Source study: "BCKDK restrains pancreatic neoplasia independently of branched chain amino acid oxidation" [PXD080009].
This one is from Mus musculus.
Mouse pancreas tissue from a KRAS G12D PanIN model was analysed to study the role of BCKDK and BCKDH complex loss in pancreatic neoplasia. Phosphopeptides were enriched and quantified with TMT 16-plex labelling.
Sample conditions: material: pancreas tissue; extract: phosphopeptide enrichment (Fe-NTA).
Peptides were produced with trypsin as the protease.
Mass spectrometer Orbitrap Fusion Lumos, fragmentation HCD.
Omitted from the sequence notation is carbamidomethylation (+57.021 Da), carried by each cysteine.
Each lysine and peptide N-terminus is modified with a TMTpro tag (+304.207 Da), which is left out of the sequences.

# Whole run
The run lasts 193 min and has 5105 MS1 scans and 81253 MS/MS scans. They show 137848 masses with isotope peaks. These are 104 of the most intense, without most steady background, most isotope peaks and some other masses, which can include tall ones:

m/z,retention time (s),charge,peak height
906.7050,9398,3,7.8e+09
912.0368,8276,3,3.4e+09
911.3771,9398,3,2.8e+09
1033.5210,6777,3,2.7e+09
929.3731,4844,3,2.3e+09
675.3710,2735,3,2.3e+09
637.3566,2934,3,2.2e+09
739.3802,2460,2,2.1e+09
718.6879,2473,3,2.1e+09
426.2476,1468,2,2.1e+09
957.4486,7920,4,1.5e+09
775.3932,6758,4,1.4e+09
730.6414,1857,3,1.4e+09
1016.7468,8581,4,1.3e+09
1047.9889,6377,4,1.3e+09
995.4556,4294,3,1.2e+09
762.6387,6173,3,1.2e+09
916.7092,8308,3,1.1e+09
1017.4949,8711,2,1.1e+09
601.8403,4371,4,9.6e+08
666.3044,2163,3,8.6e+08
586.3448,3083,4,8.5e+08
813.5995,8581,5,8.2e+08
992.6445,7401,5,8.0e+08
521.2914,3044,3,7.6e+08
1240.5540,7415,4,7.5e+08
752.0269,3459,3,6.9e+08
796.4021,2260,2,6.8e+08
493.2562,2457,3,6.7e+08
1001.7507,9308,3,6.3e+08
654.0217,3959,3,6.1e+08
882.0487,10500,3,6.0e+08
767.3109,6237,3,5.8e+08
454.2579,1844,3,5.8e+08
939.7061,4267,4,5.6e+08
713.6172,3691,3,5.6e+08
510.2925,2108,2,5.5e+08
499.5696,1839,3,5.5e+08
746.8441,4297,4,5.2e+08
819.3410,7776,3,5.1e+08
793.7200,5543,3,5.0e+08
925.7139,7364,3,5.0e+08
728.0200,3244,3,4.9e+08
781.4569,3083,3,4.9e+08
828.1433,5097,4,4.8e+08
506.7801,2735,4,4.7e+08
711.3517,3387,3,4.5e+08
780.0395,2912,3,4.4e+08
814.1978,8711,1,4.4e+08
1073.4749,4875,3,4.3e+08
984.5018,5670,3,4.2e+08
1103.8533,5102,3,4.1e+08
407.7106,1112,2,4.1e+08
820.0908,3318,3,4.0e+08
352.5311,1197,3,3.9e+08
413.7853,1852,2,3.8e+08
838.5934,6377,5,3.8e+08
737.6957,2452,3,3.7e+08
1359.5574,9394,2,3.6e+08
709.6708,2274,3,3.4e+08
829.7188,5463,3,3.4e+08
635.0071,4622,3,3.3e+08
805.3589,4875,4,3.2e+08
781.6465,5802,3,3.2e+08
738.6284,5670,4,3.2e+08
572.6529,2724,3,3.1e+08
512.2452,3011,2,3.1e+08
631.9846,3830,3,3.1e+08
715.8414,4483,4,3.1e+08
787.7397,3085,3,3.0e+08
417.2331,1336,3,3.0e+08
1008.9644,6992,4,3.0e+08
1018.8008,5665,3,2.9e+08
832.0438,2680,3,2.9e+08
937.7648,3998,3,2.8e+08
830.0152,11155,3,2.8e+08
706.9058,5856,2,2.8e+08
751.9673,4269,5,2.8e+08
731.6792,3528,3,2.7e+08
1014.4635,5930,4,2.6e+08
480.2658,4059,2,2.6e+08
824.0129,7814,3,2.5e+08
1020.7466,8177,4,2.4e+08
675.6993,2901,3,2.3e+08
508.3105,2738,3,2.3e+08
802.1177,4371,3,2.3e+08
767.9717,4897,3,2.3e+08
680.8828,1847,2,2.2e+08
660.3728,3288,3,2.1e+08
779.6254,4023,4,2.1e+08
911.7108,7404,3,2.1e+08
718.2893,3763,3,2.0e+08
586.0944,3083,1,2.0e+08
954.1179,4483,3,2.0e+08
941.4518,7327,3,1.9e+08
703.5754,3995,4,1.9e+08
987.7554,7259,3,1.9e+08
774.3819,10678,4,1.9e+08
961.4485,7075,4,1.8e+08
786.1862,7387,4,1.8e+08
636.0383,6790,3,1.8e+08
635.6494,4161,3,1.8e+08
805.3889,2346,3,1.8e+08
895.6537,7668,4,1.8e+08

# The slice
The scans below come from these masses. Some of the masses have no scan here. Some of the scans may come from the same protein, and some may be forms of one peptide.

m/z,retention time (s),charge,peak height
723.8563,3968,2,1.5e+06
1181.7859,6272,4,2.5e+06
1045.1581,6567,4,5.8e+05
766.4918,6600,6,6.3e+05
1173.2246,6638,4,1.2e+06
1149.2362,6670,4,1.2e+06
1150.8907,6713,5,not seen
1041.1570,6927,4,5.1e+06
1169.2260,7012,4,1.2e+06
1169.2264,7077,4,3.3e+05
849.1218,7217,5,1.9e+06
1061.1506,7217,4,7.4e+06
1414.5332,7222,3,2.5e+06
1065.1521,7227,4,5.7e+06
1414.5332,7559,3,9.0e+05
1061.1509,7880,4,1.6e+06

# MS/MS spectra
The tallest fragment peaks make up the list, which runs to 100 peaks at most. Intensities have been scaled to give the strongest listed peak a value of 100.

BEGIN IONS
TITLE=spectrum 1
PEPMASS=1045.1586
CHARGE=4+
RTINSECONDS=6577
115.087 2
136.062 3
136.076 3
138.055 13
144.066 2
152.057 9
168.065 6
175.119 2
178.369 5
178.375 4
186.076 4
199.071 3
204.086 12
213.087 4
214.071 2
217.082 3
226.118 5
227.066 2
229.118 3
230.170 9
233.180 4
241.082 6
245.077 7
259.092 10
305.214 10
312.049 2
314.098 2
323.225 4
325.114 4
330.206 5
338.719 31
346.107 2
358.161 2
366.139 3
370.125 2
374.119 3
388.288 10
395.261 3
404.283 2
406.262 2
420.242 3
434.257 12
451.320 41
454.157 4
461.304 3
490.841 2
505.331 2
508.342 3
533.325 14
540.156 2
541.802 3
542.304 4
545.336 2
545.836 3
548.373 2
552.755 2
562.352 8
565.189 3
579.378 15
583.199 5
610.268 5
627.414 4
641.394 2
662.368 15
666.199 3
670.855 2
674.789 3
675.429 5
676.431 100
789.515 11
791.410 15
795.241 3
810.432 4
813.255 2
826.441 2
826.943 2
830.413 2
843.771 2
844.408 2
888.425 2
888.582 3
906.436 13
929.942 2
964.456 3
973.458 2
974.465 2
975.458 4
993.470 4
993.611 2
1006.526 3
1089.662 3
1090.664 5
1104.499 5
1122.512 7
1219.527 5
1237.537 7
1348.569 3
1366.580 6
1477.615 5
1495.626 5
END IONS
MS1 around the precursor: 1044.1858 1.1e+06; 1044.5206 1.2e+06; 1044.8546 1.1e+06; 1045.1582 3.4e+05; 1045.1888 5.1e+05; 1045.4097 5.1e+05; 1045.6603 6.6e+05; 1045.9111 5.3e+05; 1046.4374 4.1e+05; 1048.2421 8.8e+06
ID: EVEEDSEDEEM[Oxidation]S[Phospho]EDEDDS[Phospho]S[Phospho]GEEEVVIPQK
ID confidence: very likely, 85%
Other possibilities: none of these (long shot, 15%)
From: Nucleolin (Ncl, P09405)
Peak labels:
451.320: y1
579.378: y2
676.431: y3
338.719: y3^2
789.515: y4
395.261: y4^2
888.582: y5
434.257: b1
533.325: b2
662.368: b3
791.410: b4
906.436: b5
993.470: b6
1122.512: b7
1237.537: b8
1366.580: b9
1495.626: b10
562.352: y2-NH3
330.206: y3-NH3^2
888.425: b5-H2O
975.458: b6-H2O
1104.499: b7-H2O
1219.527: b8-H2O
1348.569: b9-H2O
1477.615: b10-H2O
406.262: a1
505.331: a2
199.071: internal SE-H2O
217.082: internal SE
226.118: internal PQ
227.066: internal ED-H2O
229.118: internal VE
241.082: internal EE-H2O
245.077: internal ED
259.092: internal EE
358.161: internal VEE
374.119: internal EED
305.214: whole tag

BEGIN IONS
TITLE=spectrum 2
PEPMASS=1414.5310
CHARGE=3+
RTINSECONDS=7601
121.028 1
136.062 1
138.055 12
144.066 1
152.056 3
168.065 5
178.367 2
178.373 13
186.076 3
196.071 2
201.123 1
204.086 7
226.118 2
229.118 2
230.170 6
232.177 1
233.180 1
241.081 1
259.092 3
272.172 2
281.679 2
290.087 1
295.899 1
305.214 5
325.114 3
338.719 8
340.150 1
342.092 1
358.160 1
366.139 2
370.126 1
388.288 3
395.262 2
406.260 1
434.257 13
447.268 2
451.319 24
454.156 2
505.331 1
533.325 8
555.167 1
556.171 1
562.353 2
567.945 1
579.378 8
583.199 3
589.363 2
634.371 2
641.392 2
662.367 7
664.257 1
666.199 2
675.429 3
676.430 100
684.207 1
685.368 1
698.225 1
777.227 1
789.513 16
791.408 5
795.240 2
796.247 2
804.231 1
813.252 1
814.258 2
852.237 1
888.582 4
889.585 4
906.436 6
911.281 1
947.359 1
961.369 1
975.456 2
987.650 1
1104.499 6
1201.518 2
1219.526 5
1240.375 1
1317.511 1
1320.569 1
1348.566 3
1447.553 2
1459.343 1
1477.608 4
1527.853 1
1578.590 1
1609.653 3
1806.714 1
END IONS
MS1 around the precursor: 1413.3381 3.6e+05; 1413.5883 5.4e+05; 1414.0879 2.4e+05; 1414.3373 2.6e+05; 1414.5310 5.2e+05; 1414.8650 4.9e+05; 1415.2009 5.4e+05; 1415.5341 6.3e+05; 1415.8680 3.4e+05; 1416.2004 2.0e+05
Relative to scan 1, this peptide measures about 63.97 Da heavier. Recurring here: scan 1's b5, y1, y2, y3, y3^2, y4, y4^2 and y5.
ID: EVEEDS[Phospho]EDEEMS[Phospho]EDEDDS[Phospho]S[Phospho]GEEEVVIPQK
ID confidence: near certain, 98%
From: Nucleolin (Ncl, P09405)
Peak labels:
451.319: y1
579.378: y2
676.430: y3
338.719: y3^2
789.513: y4
395.262: y4^2
888.582: y5
987.650: y6
434.257: b1
533.325: b2
662.367: b3
791.408: b4
906.436: b5
1317.511: b8
562.353: y2-NH3
281.679: y2-NH3^2
975.456: b6-H3PO4
1104.499: b7-H3PO4
1219.526: b8-H3PO4
1348.566: b9-H3PO4
1477.608: b10-H3PO4
406.260: a1
505.331: a2
634.371: a3
201.123: internal VE-CO
226.118: internal PQ
229.118: internal VE
241.081: internal EE-H2O
259.092: internal EE
340.150: internal VEE-H2O
358.160: internal VEE
305.214: whole tag
889.585: y5 isotope

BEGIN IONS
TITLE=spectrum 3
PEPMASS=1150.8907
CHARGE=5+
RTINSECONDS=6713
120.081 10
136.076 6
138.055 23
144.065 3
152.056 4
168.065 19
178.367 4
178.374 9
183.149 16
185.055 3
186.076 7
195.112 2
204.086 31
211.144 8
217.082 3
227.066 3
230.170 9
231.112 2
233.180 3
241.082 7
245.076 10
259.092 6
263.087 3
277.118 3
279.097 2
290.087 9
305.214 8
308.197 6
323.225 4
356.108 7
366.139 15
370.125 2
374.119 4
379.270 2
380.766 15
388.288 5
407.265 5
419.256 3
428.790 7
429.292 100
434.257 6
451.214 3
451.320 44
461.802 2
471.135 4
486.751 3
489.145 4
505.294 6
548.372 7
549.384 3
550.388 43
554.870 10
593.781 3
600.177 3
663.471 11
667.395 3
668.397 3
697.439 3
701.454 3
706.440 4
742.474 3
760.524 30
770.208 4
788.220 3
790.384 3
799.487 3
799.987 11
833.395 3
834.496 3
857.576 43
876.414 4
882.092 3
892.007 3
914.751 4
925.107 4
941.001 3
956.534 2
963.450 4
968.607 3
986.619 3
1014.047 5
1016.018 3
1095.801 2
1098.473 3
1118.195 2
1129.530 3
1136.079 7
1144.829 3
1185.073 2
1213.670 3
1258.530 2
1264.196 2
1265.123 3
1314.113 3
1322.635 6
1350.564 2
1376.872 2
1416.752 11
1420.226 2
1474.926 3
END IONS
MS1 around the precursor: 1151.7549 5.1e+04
ID: NAKKEDS[Phospho]DEDEDEEDEDDS[Phospho]DEDEDDEEEDEFEPPIVK
ID confidence: near certain, 99%
From: Nucleolin (Ncl, P09405)
Peak labels:
451.320: y1
550.388: y2
663.471: y3
760.524: y4
380.766: y4^2
857.576: y5
429.292: y5^2
986.619: y6
419.256: b1
461.802: b3^2
742.474: b5^2
799.987: b6^2
941.001: b8^2
1185.073: b12^2
790.384: b12^3
833.395: b13^3
1314.113: b14^2
876.414: b14^3
914.751: b15^3
968.607: y6-H2O
834.496: b7-H3PO4^2
892.007: b8-H3PO4^2
956.534: b9-H3PO4^2
1014.047: b10-H3PO4^2
1136.079: b12-H3PO4^2
1265.123: b14-H3PO4^2
1322.635: b15-H3PO4^2
183.149: internal PI-CO
195.112: internal PP
211.144: internal PI
217.082: internal ED-CO
227.066: internal ED-H2O
241.082: internal EE-H2O
245.076: internal ED
259.092: internal EE
277.118: internal EF
308.197: internal PPI
356.108: internal EDE-H2O
374.119: internal EDE
407.265: internal PPIV
489.145: internal DEDE
120.081: Imm-F
305.214: whole tag

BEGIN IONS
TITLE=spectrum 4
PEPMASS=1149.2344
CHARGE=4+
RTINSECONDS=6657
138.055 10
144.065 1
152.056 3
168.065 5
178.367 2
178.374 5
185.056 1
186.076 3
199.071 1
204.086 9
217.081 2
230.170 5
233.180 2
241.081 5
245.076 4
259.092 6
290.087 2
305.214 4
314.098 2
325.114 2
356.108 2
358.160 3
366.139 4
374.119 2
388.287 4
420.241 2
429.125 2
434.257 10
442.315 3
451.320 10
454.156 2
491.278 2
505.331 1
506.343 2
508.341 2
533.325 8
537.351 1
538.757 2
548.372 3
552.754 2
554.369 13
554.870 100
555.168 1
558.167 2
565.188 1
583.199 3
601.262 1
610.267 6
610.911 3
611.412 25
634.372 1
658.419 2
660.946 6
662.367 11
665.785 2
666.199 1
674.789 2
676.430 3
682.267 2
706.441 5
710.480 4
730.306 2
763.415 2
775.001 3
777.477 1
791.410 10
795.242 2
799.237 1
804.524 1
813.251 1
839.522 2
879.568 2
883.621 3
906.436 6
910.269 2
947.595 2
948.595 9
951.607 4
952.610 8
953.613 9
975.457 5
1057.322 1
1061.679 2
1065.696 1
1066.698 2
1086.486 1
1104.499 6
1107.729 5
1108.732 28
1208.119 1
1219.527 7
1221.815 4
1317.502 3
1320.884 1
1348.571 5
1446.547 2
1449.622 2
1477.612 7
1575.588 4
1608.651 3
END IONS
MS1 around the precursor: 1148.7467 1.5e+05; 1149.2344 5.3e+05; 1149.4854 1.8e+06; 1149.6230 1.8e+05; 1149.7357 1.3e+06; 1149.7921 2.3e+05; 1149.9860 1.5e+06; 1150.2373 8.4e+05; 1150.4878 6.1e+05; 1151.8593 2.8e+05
ID: EVEEDS[Phospho]EDEEMS[Phospho]EDEDDS[Phospho]SGEEEVVIPQKK
ID confidence: toss-up, 40%
Other possibilities: EVEEDS[Phospho]EDEEMS[Phospho]EDEDDSS[Phospho]GEEEVVIPQKK (long shot, 35%); EVEEDS[Phospho]EDEEMSEDEDDS[Phospho]S[Phospho]GEEEVVIPQKK (long shot, 25%)
From: Nucleolin (Ncl, P09405)
Peak labels for the first candidate:
451.320: y1
883.621: y2
442.315: y2^2
506.343: y3^2
1108.732: y4
554.870: y4^2
1221.815: y5
611.412: y5^2
1320.884: y6
660.946: y6^2
710.480: y7^2
775.001: y8^2
839.522: y9^2
434.257: b1
533.325: b2
662.367: b3
791.410: b4
906.436: b5
1317.502: b8
1446.547: b9
1575.588: b10
975.457: b6-H3PO4
1104.499: b7-H3PO4
1219.527: b8-H3PO4
1348.571: b9-H3PO4
1477.612: b10-H3PO4
1608.651: b11-H3PO4
505.331: a2
634.372: a3
763.415: a4
217.081: internal ED-CO
241.081: internal EE-H2O
245.076: internal ED
259.092: internal EE
356.108: internal EED-H2O
358.160: internal VEE
374.119: internal EED
658.419: internal PQK
305.214: whole tag

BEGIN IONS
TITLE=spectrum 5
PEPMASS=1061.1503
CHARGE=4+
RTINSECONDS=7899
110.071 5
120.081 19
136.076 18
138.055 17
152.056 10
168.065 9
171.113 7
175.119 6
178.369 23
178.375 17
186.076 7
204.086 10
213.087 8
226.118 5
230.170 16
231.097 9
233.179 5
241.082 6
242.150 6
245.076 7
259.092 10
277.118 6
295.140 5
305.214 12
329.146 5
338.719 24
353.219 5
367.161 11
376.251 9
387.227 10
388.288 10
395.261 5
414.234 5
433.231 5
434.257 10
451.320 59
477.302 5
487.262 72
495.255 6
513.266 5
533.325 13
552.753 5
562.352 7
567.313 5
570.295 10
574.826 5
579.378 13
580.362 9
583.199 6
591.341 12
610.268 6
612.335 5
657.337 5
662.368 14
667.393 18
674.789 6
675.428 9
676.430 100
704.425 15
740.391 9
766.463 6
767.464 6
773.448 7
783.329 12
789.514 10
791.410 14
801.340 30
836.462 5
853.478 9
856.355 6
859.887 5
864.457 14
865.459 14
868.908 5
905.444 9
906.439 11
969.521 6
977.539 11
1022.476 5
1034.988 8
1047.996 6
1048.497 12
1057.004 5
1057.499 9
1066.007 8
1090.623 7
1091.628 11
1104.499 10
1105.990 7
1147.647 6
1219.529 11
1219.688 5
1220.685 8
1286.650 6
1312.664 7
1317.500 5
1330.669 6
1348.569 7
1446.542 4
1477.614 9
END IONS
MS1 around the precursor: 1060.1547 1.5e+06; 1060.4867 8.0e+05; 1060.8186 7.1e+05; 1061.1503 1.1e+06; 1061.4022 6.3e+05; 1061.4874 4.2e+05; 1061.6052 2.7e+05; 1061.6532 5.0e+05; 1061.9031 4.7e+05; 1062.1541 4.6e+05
Same neutral mass as scan 2, at another charge, but 5 min later. Shared peaks include scan 2's b5, b8, y1, y2, y3, y3^2, y4 and y4^2.
ID: EVEEDS[Phospho]EDEEMS[Phospho]EDEDDS[Phospho]S[Phospho]GEEEVVIPQK
ID confidence: very likely, 90%
From: Nucleolin (Ncl, P09405)
Peak labels:
451.320: y1
579.378: y2
676.430: y3
338.719: y3^2
789.514: y4
395.261: y4^2
434.257: b1
533.325: b2
662.368: b3
791.410: b4
906.439: b5
1317.500: b8
1446.542: b9
562.352: y2-NH3
1104.499: b7-H3PO4
1219.529: b8-H3PO4
1348.569: b9-H3PO4
1477.614: b10-H3PO4
305.214: whole tag

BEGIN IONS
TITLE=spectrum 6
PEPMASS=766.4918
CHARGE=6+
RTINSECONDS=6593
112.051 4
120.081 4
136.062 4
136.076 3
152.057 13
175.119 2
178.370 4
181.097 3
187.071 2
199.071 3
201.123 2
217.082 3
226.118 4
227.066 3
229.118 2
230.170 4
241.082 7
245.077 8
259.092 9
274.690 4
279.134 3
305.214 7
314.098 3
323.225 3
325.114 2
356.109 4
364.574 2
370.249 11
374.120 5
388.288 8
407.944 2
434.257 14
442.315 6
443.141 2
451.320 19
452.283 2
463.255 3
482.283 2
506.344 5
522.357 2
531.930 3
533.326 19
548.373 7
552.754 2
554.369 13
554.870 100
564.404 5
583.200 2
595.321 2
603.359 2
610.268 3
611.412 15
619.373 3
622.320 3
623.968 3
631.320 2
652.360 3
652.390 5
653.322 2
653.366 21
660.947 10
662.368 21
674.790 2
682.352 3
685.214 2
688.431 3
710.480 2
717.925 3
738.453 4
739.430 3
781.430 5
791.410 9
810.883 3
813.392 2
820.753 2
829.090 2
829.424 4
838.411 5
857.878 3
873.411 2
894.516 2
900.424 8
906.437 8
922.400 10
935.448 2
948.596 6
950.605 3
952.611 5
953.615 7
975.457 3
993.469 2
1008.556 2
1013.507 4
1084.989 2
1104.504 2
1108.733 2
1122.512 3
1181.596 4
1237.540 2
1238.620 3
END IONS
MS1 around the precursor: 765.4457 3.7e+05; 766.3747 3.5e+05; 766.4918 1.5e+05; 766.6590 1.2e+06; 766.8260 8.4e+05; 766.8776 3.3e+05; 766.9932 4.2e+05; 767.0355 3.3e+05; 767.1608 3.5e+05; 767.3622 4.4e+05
Relative to scan 5, the neutral mass is about 352.34 Da heavier. Recurring here: scan 5's b1, b2, b3, b4, b5 and y1.
ID: EVEEDSEDEEMS[Phospho]EDEDDS[Phospho]S[Phospho]GEEEVVIPQKK
ID confidence: likely, 70%
Other possibilities: none of these (long shot, 30%)
From: Nucleolin (Ncl, P09405), if the peptide is right
Peak labels:
451.320: y1
442.315: y2^2
506.344: y3^2
1108.733: y4
554.870: y4^2
370.249: y4^3
611.412: y5^2
407.944: y5^3
660.947: y6^2
710.480: y7^2
434.257: b1
533.326: b2
662.368: b3
791.410: b4
906.437: b5
993.469: b6
1122.512: b7
1237.540: b8
975.457: b6-H2O
1104.504: b7-H2O
187.071: internal GE
199.071: internal SE-H2O
201.123: internal VE-CO
217.082: internal SE
226.118: internal PQ
227.066: internal ED-H2O
229.118: internal VE
241.082: internal EE-H2O
245.077: internal ED
259.092: internal EE
356.109: internal EED-H2O
374.120: internal EED
305.214: whole tag

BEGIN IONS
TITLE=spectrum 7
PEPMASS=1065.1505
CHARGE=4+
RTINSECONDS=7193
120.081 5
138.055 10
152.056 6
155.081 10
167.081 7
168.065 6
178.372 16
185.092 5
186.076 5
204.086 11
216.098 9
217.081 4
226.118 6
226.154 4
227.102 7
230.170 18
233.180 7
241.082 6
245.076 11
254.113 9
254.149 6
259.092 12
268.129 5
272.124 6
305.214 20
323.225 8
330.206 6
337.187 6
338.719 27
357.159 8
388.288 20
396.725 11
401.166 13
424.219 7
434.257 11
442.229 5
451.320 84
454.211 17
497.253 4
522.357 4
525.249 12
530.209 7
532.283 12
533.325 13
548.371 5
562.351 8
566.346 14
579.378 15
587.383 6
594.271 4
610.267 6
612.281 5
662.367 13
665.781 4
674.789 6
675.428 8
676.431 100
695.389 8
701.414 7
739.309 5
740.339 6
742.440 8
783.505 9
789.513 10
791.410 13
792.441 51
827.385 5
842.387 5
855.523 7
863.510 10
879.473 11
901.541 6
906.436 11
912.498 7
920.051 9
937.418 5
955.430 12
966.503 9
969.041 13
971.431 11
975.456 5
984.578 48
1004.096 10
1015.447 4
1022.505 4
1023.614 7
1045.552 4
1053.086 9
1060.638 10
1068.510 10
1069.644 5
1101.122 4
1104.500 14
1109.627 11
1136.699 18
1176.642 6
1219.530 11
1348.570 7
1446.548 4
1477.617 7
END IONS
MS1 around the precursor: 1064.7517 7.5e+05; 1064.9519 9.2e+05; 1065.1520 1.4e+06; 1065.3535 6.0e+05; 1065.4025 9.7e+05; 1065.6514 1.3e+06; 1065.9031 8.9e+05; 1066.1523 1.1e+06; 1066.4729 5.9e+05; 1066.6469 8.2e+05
Against scan 1, this peptide measures about 79.97 Da heavier. Shared peaks include that scan's b3, b4, b5, y1, y2, y3, y3^2 and y4. Moved by the same mass: scan 1's b9 to 1446.548.
ID: EVEEDS[Phospho]EDEEM[Oxidation]S[Phospho]EDEDDS[Phospho]S[Phospho]GEEEVVIPQK
ID confidence: near certain, 98%
From: Nucleolin (Ncl, P09405)
Peak labels:
451.320: y1
579.378: y2
676.431: y3
338.719: y3^2
789.513: y4
434.257: b1
533.325: b2
662.367: b3
791.410: b4
906.436: b5
1446.548: b9
562.351: y2-NH3
330.206: y3-NH3^2
975.456: b6-H3PO4
1104.500: b7-H3PO4
1219.530: b8-H3PO4
1348.570: b9-H3PO4
1477.617: b10-H3PO4
1060.638: precursor-H2O^4
305.214: whole tag

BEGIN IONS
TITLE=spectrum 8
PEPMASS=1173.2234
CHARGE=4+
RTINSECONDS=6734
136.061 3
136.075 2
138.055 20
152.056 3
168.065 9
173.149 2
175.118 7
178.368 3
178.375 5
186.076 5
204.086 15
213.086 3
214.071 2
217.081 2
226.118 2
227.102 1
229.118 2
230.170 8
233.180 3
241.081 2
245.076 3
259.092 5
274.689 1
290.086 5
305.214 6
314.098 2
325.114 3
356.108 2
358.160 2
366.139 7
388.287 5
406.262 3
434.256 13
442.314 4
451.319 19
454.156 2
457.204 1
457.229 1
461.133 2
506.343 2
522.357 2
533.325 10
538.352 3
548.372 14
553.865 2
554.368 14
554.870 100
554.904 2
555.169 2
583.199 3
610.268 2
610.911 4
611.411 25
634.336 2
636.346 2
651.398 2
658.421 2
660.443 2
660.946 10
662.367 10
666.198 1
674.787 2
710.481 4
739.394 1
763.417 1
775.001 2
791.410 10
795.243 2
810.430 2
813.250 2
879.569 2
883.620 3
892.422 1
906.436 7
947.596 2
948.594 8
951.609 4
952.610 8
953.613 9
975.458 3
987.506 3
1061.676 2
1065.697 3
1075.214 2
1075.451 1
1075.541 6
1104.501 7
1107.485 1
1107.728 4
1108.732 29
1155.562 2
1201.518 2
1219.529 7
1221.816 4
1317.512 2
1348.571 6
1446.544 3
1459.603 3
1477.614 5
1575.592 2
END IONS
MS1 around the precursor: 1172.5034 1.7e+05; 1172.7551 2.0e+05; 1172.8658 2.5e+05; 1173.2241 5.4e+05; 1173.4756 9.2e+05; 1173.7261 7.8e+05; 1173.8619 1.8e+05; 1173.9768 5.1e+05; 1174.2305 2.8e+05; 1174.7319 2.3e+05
Against scan 7, the neutral mass is about 432.29 Da heavier. Recurring here: that scan's b1, b2, b3, b4, b5, b9 and y1. Moved by the same mass, divided by the ion's charge: scan 7's y3 to 1108.732 (y4 here), y3^2 to 554.870 (y4^2 here), y4 to 1221.816 (y5 here).
ID: EVEEDS[Phospho]EDEEM[Oxidation]S[Phospho]EDEDDS[Phospho]S[Phospho]GEEEVVIPQKK
ID confidence: near certain, 98%
From: Nucleolin (Ncl, P09405)
Peak labels:
451.319: y1
883.620: y2
442.314: y2^2
506.343: y3^2
1108.732: y4
554.870: y4^2
1221.816: y5
611.411: y5^2
660.946: y6^2
710.481: y7^2
775.001: y8^2
434.256: b1
533.325: b2
662.367: b3
791.410: b4
906.436: b5
1317.512: b8
1446.544: b9
1575.592: b10
975.458: b6-H3PO4
1104.501: b7-H3PO4
1219.529: b8-H3PO4
1348.571: b9-H3PO4
1477.614: b10-H3PO4
406.262: a1
763.417: a4
217.081: internal ED-CO
226.118: internal PQ
229.118: internal VE
241.081: internal EE-H2O
245.076: internal ED
259.092: internal EE
358.160: internal VEE
457.229: internal EEVV
658.421: internal PQK
305.214: whole tag

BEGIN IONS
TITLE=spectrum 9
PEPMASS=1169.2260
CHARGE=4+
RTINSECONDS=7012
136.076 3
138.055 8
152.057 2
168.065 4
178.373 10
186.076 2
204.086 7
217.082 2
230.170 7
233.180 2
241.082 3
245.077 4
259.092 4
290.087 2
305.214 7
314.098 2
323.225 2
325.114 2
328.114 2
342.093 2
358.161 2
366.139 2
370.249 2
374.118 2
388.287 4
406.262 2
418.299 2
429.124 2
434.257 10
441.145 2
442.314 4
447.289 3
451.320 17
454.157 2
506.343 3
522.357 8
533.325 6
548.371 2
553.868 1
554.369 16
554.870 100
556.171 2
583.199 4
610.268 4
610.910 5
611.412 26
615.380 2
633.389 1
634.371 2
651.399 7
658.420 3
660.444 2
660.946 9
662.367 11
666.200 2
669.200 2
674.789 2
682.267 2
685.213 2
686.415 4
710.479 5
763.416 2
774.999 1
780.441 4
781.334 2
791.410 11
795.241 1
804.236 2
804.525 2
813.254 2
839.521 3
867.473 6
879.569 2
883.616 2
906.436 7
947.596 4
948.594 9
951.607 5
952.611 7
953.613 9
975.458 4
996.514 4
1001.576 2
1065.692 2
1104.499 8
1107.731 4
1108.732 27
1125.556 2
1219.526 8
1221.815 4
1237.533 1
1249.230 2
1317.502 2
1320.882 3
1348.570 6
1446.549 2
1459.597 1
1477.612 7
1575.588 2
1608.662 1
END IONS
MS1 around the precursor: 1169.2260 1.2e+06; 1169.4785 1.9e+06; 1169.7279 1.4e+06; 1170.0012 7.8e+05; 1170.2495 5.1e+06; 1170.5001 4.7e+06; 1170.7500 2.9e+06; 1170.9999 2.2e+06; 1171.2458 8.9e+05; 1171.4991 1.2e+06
Relative to scan 8, the neutral mass is about 15.99 Da lighter. The peaks in common include that scan's y3^2, y4, y4^2, y5, y5^2, y6^2, y7^2 and y8^2.
ID: EVEEDS[Phospho]EDEEMS[Phospho]EDEDDS[Phospho]S[Phospho]GEEEVVIPQKK
ID confidence: near certain, 98%
From: Nucleolin (Ncl, P09405)
Peak labels:
451.320: y1
883.616: y2
442.314: y2^2
506.343: y3^2
1108.732: y4
554.870: y4^2
370.249: y4^3
1221.815: y5
611.412: y5^2
1320.882: y6
660.946: y6^2
710.479: y7^2
774.999: y8^2
839.521: y9^2
434.257: b1
533.325: b2
662.367: b3
791.410: b4
906.436: b5
1317.502: b8
1446.549: b9
1575.588: b10
975.458: b6-H3PO4
1104.499: b7-H3PO4
1219.526: b8-H3PO4
1348.570: b9-H3PO4
1477.612: b10-H3PO4
1608.662: b11-H3PO4
406.262: a1
634.371: a3
763.416: a4
217.082: internal ED-CO
241.082: internal EE-H2O
245.077: internal ED
259.092: internal EE
358.161: internal VEE
374.118: internal EED
658.420: internal PQK
305.214: whole tag

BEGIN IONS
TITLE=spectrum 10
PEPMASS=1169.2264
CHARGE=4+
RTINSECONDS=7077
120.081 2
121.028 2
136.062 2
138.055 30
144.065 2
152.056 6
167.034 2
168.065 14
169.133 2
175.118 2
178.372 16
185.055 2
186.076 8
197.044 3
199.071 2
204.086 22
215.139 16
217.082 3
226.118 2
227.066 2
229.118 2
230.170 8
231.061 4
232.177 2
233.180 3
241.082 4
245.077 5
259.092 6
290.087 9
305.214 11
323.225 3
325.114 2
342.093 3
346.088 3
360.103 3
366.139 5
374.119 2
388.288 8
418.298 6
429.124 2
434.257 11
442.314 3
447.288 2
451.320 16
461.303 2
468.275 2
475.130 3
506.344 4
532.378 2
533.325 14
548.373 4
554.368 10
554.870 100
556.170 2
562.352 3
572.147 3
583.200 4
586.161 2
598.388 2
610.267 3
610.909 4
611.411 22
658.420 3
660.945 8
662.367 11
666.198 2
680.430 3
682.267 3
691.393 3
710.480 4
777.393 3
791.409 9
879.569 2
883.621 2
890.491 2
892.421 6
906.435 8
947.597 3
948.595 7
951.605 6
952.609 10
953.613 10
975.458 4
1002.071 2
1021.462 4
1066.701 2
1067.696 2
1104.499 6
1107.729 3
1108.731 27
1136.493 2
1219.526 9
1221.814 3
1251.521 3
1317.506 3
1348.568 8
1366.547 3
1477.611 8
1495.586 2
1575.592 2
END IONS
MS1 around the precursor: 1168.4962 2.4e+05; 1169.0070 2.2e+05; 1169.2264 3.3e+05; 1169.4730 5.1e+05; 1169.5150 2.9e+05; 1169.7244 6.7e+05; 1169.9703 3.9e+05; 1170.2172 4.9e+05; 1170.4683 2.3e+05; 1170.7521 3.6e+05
The same precursor as scan 9. The peaks in common include scan 9's y2^2, y3^2, y4, y4^2, y5, y5^2, y6^2 and y7^2.
ID: EVEEDS[Phospho]EDEEMS[Phospho]EDEDDS[Phospho]S[Phospho]GEEEVVIPQKK
ID confidence: near certain, 98%
From: Nucleolin (Ncl, P09405)
Peak labels:
451.320: y1
883.621: y2
442.314: y2^2
506.344: y3^2
1108.731: y4
554.870: y4^2
1221.814: y5
611.411: y5^2
660.945: y6^2
710.480: y7^2
434.257: b1
533.325: b2
662.367: b3
791.409: b4
906.435: b5
1317.506: b8
1575.592: b10
975.458: b6-H3PO4
1104.499: b7-H3PO4
1219.526: b8-H3PO4
1348.568: b9-H3PO4
1477.611: b10-H3PO4
217.082: internal ED-CO
226.118: internal PQ
227.066: internal ED-H2O
229.118: internal VE
231.061: internal DD
241.082: internal EE-H2O
245.077: internal ED
259.092: internal EE
342.093: internal DED-H2O
360.103: internal DED
374.119: internal EED
475.130: internal DEDD
658.420: internal PQK
305.214: whole tag

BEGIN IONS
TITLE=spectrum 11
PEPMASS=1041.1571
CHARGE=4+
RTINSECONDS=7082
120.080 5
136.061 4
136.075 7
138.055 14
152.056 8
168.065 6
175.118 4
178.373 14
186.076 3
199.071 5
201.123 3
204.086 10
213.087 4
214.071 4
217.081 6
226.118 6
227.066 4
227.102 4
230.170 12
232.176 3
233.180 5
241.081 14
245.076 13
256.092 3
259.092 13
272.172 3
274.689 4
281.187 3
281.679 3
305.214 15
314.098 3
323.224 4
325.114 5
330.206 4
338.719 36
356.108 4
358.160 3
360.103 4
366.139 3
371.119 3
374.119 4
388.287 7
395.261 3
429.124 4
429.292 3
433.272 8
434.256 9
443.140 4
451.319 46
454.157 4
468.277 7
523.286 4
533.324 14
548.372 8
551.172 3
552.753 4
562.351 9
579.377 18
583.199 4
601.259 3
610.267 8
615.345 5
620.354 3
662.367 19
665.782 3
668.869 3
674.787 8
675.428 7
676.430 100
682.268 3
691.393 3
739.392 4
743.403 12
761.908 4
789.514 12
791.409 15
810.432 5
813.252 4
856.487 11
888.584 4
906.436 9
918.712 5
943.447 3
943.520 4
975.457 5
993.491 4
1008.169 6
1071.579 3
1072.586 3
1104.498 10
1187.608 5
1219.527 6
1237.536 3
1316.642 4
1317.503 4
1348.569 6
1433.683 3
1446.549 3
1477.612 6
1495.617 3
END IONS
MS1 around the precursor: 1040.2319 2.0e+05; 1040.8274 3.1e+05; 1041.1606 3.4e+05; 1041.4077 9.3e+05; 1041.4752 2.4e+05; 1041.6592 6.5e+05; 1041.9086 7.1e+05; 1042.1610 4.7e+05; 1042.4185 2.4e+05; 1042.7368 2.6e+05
ID: EVEEDS[Phospho]EDEEMS[Phospho]EDEDDS[Phospho]SGEEEVVIPQK
ID confidence: long shot, 35%
Other possibilities: EVEEDS[Phospho]EDEEMS[Phospho]EDEDDSS[Phospho]GEEEVVIPQK (long shot, 35%); EVEEDS[Phospho]EDEEMSEDEDDS[Phospho]S[Phospho]GEEEVVIPQK (long shot, 25%)
From: Nucleolin (Ncl, P09405)
Peak labels for the first candidate:
451.319: y1
579.377: y2
676.430: y3
338.719: y3^2
789.514: y4
395.261: y4^2
888.584: y5
434.256: b1
533.324: b2
662.367: b3
791.409: b4
906.436: b5
1317.503: b8
1446.549: b9
562.351: y2-NH3
281.679: y2-NH3^2
330.206: y3-NH3^2
975.457: b6-H3PO4
1104.498: b7-H3PO4
1219.527: b8-H3PO4
1348.569: b9-H3PO4
1477.612: b10-H3PO4
217.081: internal ED-CO
226.118: internal PQ
227.066: internal ED-H2O
241.081: internal EE-H2O
245.076: internal ED
259.092: internal EE
356.108: internal EED-H2O
358.160: internal VEE
360.103: internal DED
374.119: internal EED
305.214: whole tag

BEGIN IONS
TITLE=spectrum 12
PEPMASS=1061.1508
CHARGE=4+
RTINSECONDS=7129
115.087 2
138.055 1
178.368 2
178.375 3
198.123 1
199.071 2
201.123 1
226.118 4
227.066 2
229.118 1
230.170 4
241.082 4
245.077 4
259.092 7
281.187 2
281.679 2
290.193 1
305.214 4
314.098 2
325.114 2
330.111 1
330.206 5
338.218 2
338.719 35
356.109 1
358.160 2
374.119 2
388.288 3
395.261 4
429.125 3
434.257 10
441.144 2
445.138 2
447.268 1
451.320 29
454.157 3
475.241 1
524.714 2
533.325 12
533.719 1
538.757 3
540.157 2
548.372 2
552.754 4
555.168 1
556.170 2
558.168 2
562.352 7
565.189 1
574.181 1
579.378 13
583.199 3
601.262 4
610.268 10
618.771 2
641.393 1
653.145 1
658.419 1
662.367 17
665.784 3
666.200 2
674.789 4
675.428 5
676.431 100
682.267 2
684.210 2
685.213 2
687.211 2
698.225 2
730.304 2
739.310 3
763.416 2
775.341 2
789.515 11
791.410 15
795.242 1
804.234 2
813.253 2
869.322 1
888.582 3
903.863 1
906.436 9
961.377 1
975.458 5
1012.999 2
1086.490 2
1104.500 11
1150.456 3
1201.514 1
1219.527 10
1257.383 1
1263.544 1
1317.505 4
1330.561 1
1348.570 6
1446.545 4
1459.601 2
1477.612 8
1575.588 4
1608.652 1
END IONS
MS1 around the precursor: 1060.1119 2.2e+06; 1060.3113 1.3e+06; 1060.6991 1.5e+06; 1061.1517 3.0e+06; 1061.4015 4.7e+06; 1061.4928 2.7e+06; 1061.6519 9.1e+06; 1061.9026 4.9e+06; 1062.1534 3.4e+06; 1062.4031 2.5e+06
Same precursor as scan 5, but 13 min earlier. The peaks in common include that scan's b8, b9, y1, y2, y3, y3^2, y4 and y4^2.
ID: EVEEDS[Phospho]EDEEMS[Phospho]EDEDDS[Phospho]S[Phospho]GEEEVVIPQK
ID confidence: near certain, 99%
From: Nucleolin (Ncl, P09405)
Peak labels:
451.320: y1
579.378: y2
290.193: y2^2
676.431: y3
338.719: y3^2
789.515: y4
395.261: y4^2
888.582: y5
434.257: b1
533.325: b2
662.367: b3
791.410: b4
906.436: b5
1317.505: b8
1446.545: b9
1575.588: b10
562.352: y2-NH3
281.679: y2-NH3^2
658.419: y3-H2O
330.206: y3-NH3^2
975.458: b6-H3PO4
1104.500: b7-H3PO4
1219.527: b8-H3PO4
1348.570: b9-H3PO4
1477.612: b10-H3PO4
1608.652: b11-H3PO4
763.416: a4
198.123: internal PQ-CO
201.123: internal VE-CO
226.118: internal PQ
227.066: internal ED-H2O
229.118: internal VE
241.082: internal EE-H2O
245.077: internal ED
259.092: internal EE
356.109: internal EED-H2O
358.160: internal VEE
374.119: internal EED
305.214: whole tag

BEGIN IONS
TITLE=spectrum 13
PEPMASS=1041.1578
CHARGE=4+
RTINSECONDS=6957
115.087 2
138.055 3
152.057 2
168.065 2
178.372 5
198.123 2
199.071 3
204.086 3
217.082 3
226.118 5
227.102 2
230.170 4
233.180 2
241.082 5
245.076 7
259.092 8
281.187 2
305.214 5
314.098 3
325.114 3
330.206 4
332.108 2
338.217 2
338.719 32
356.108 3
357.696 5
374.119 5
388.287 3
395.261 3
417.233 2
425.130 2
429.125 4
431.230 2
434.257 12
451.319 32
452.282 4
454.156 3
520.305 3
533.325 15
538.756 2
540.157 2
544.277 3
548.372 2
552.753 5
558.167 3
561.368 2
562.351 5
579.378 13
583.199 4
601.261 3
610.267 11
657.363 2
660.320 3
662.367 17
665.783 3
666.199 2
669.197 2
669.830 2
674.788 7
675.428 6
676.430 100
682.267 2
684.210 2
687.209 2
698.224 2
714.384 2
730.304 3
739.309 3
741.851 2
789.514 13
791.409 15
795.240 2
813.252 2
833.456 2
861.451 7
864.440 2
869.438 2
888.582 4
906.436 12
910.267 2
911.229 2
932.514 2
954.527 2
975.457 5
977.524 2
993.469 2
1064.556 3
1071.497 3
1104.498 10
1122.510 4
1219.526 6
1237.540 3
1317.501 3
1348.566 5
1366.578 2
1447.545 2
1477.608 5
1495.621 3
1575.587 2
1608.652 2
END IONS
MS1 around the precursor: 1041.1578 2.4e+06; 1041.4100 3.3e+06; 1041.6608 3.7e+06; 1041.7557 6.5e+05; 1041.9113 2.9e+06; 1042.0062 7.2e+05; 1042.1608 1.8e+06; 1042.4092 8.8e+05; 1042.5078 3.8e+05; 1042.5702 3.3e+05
ID: EVEEDS[Phospho]EDEEMS[Phospho]EDEDDS[Phospho]SGEEEVVIPQK
ID confidence: long shot, 35%
Other possibilities: EVEEDS[Phospho]EDEEMS[Phospho]EDEDDSS[Phospho]GEEEVVIPQK (long shot, 30%); EVEEDS[Phospho]EDEEMSEDEDDS[Phospho]S[Phospho]GEEEVVIPQK (long shot, 30%)
From: Nucleolin (Ncl, P09405)
Peak labels for the first candidate:
451.319: y1
579.378: y2
676.430: y3
338.719: y3^2
789.514: y4
395.261: y4^2
888.582: y5
434.257: b1
533.325: b2
662.367: b3
791.409: b4
906.436: b5
1317.501: b8
1575.587: b10
561.368: y2-H2O
562.351: y2-NH3
330.206: y3-NH3^2
975.457: b6-H3PO4
1104.498: b7-H3PO4
1219.526: b8-H3PO4
1348.566: b9-H3PO4
1477.608: b10-H3PO4
1608.652: b11-H3PO4
198.123: internal PQ-CO
217.082: internal ED-CO
226.118: internal PQ
241.082: internal EE-H2O
245.076: internal ED
259.092: internal EE
356.108: internal EED-H2O
374.119: internal EED
305.214: whole tag

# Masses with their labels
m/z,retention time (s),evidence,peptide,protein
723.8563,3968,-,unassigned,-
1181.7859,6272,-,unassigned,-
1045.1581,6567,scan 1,EVEEDSEDEEM[Oxidation]S[Phospho]EDEDDS[Phospho]S[Phospho]GEEEVVIPQK,Ncl
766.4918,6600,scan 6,EVEEDSEDEEMS[Phospho]EDEDDS[Phospho]S[Phospho]GEEEVVIPQKK (uncertain),"Ncl, if the peptide is right"
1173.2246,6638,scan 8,EVEEDS[Phospho]EDEEM[Oxidation]S[Phospho]EDEDDS[Phospho]S[Phospho]GEEEVVIPQKK,Ncl
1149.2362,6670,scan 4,EVEEDS[Phospho]EDEEMS[Phospho]EDEDDS[Phospho]SGEEEVVIPQKK (site uncertain),Ncl
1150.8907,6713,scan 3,NAKKEDS[Phospho]DEDEDEEDEDDS[Phospho]DEDEDDEEEDEFEPPIVK,Ncl
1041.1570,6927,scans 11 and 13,EVEEDS[Phospho]EDEEMS[Phospho]EDEDDS[Phospho]SGEEEVVIPQK (site uncertain),Ncl
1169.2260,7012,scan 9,EVEEDS[Phospho]EDEEMS[Phospho]EDEDDS[Phospho]S[Phospho]GEEEVVIPQKK,Ncl
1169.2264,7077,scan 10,EVEEDS[Phospho]EDEEMS[Phospho]EDEDDS[Phospho]S[Phospho]GEEEVVIPQKK,Ncl
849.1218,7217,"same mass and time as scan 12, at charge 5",EVEEDS[Phospho]EDEEMS[Phospho]EDEDDS[Phospho]S[Phospho]GEEEVVIPQK,Ncl
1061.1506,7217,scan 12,EVEEDS[Phospho]EDEEMS[Phospho]EDEDDS[Phospho]S[Phospho]GEEEVVIPQK,Ncl
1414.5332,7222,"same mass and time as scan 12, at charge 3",EVEEDS[Phospho]EDEEMS[Phospho]EDEDDS[Phospho]S[Phospho]GEEEVVIPQK,Ncl
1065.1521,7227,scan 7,EVEEDS[Phospho]EDEEM[Oxidation]S[Phospho]EDEDDS[Phospho]S[Phospho]GEEEVVIPQK,Ncl
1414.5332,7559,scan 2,EVEEDS[Phospho]EDEEMS[Phospho]EDEDDS[Phospho]S[Phospho]GEEEVVIPQK,Ncl
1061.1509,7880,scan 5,EVEEDS[Phospho]EDEEMS[Phospho]EDEDDS[Phospho]S[Phospho]GEEEVVIPQK,Ncl

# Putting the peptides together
- Scans 1, 2, 3, 4, 5, 7, 8, 9, 10, 11, 12 and 13: 3 peptides of Nucleolin (Ncl, P09405). These scans cover residues 23-52 and 139-175 of its 707 residues. Scan 6 may belong here too.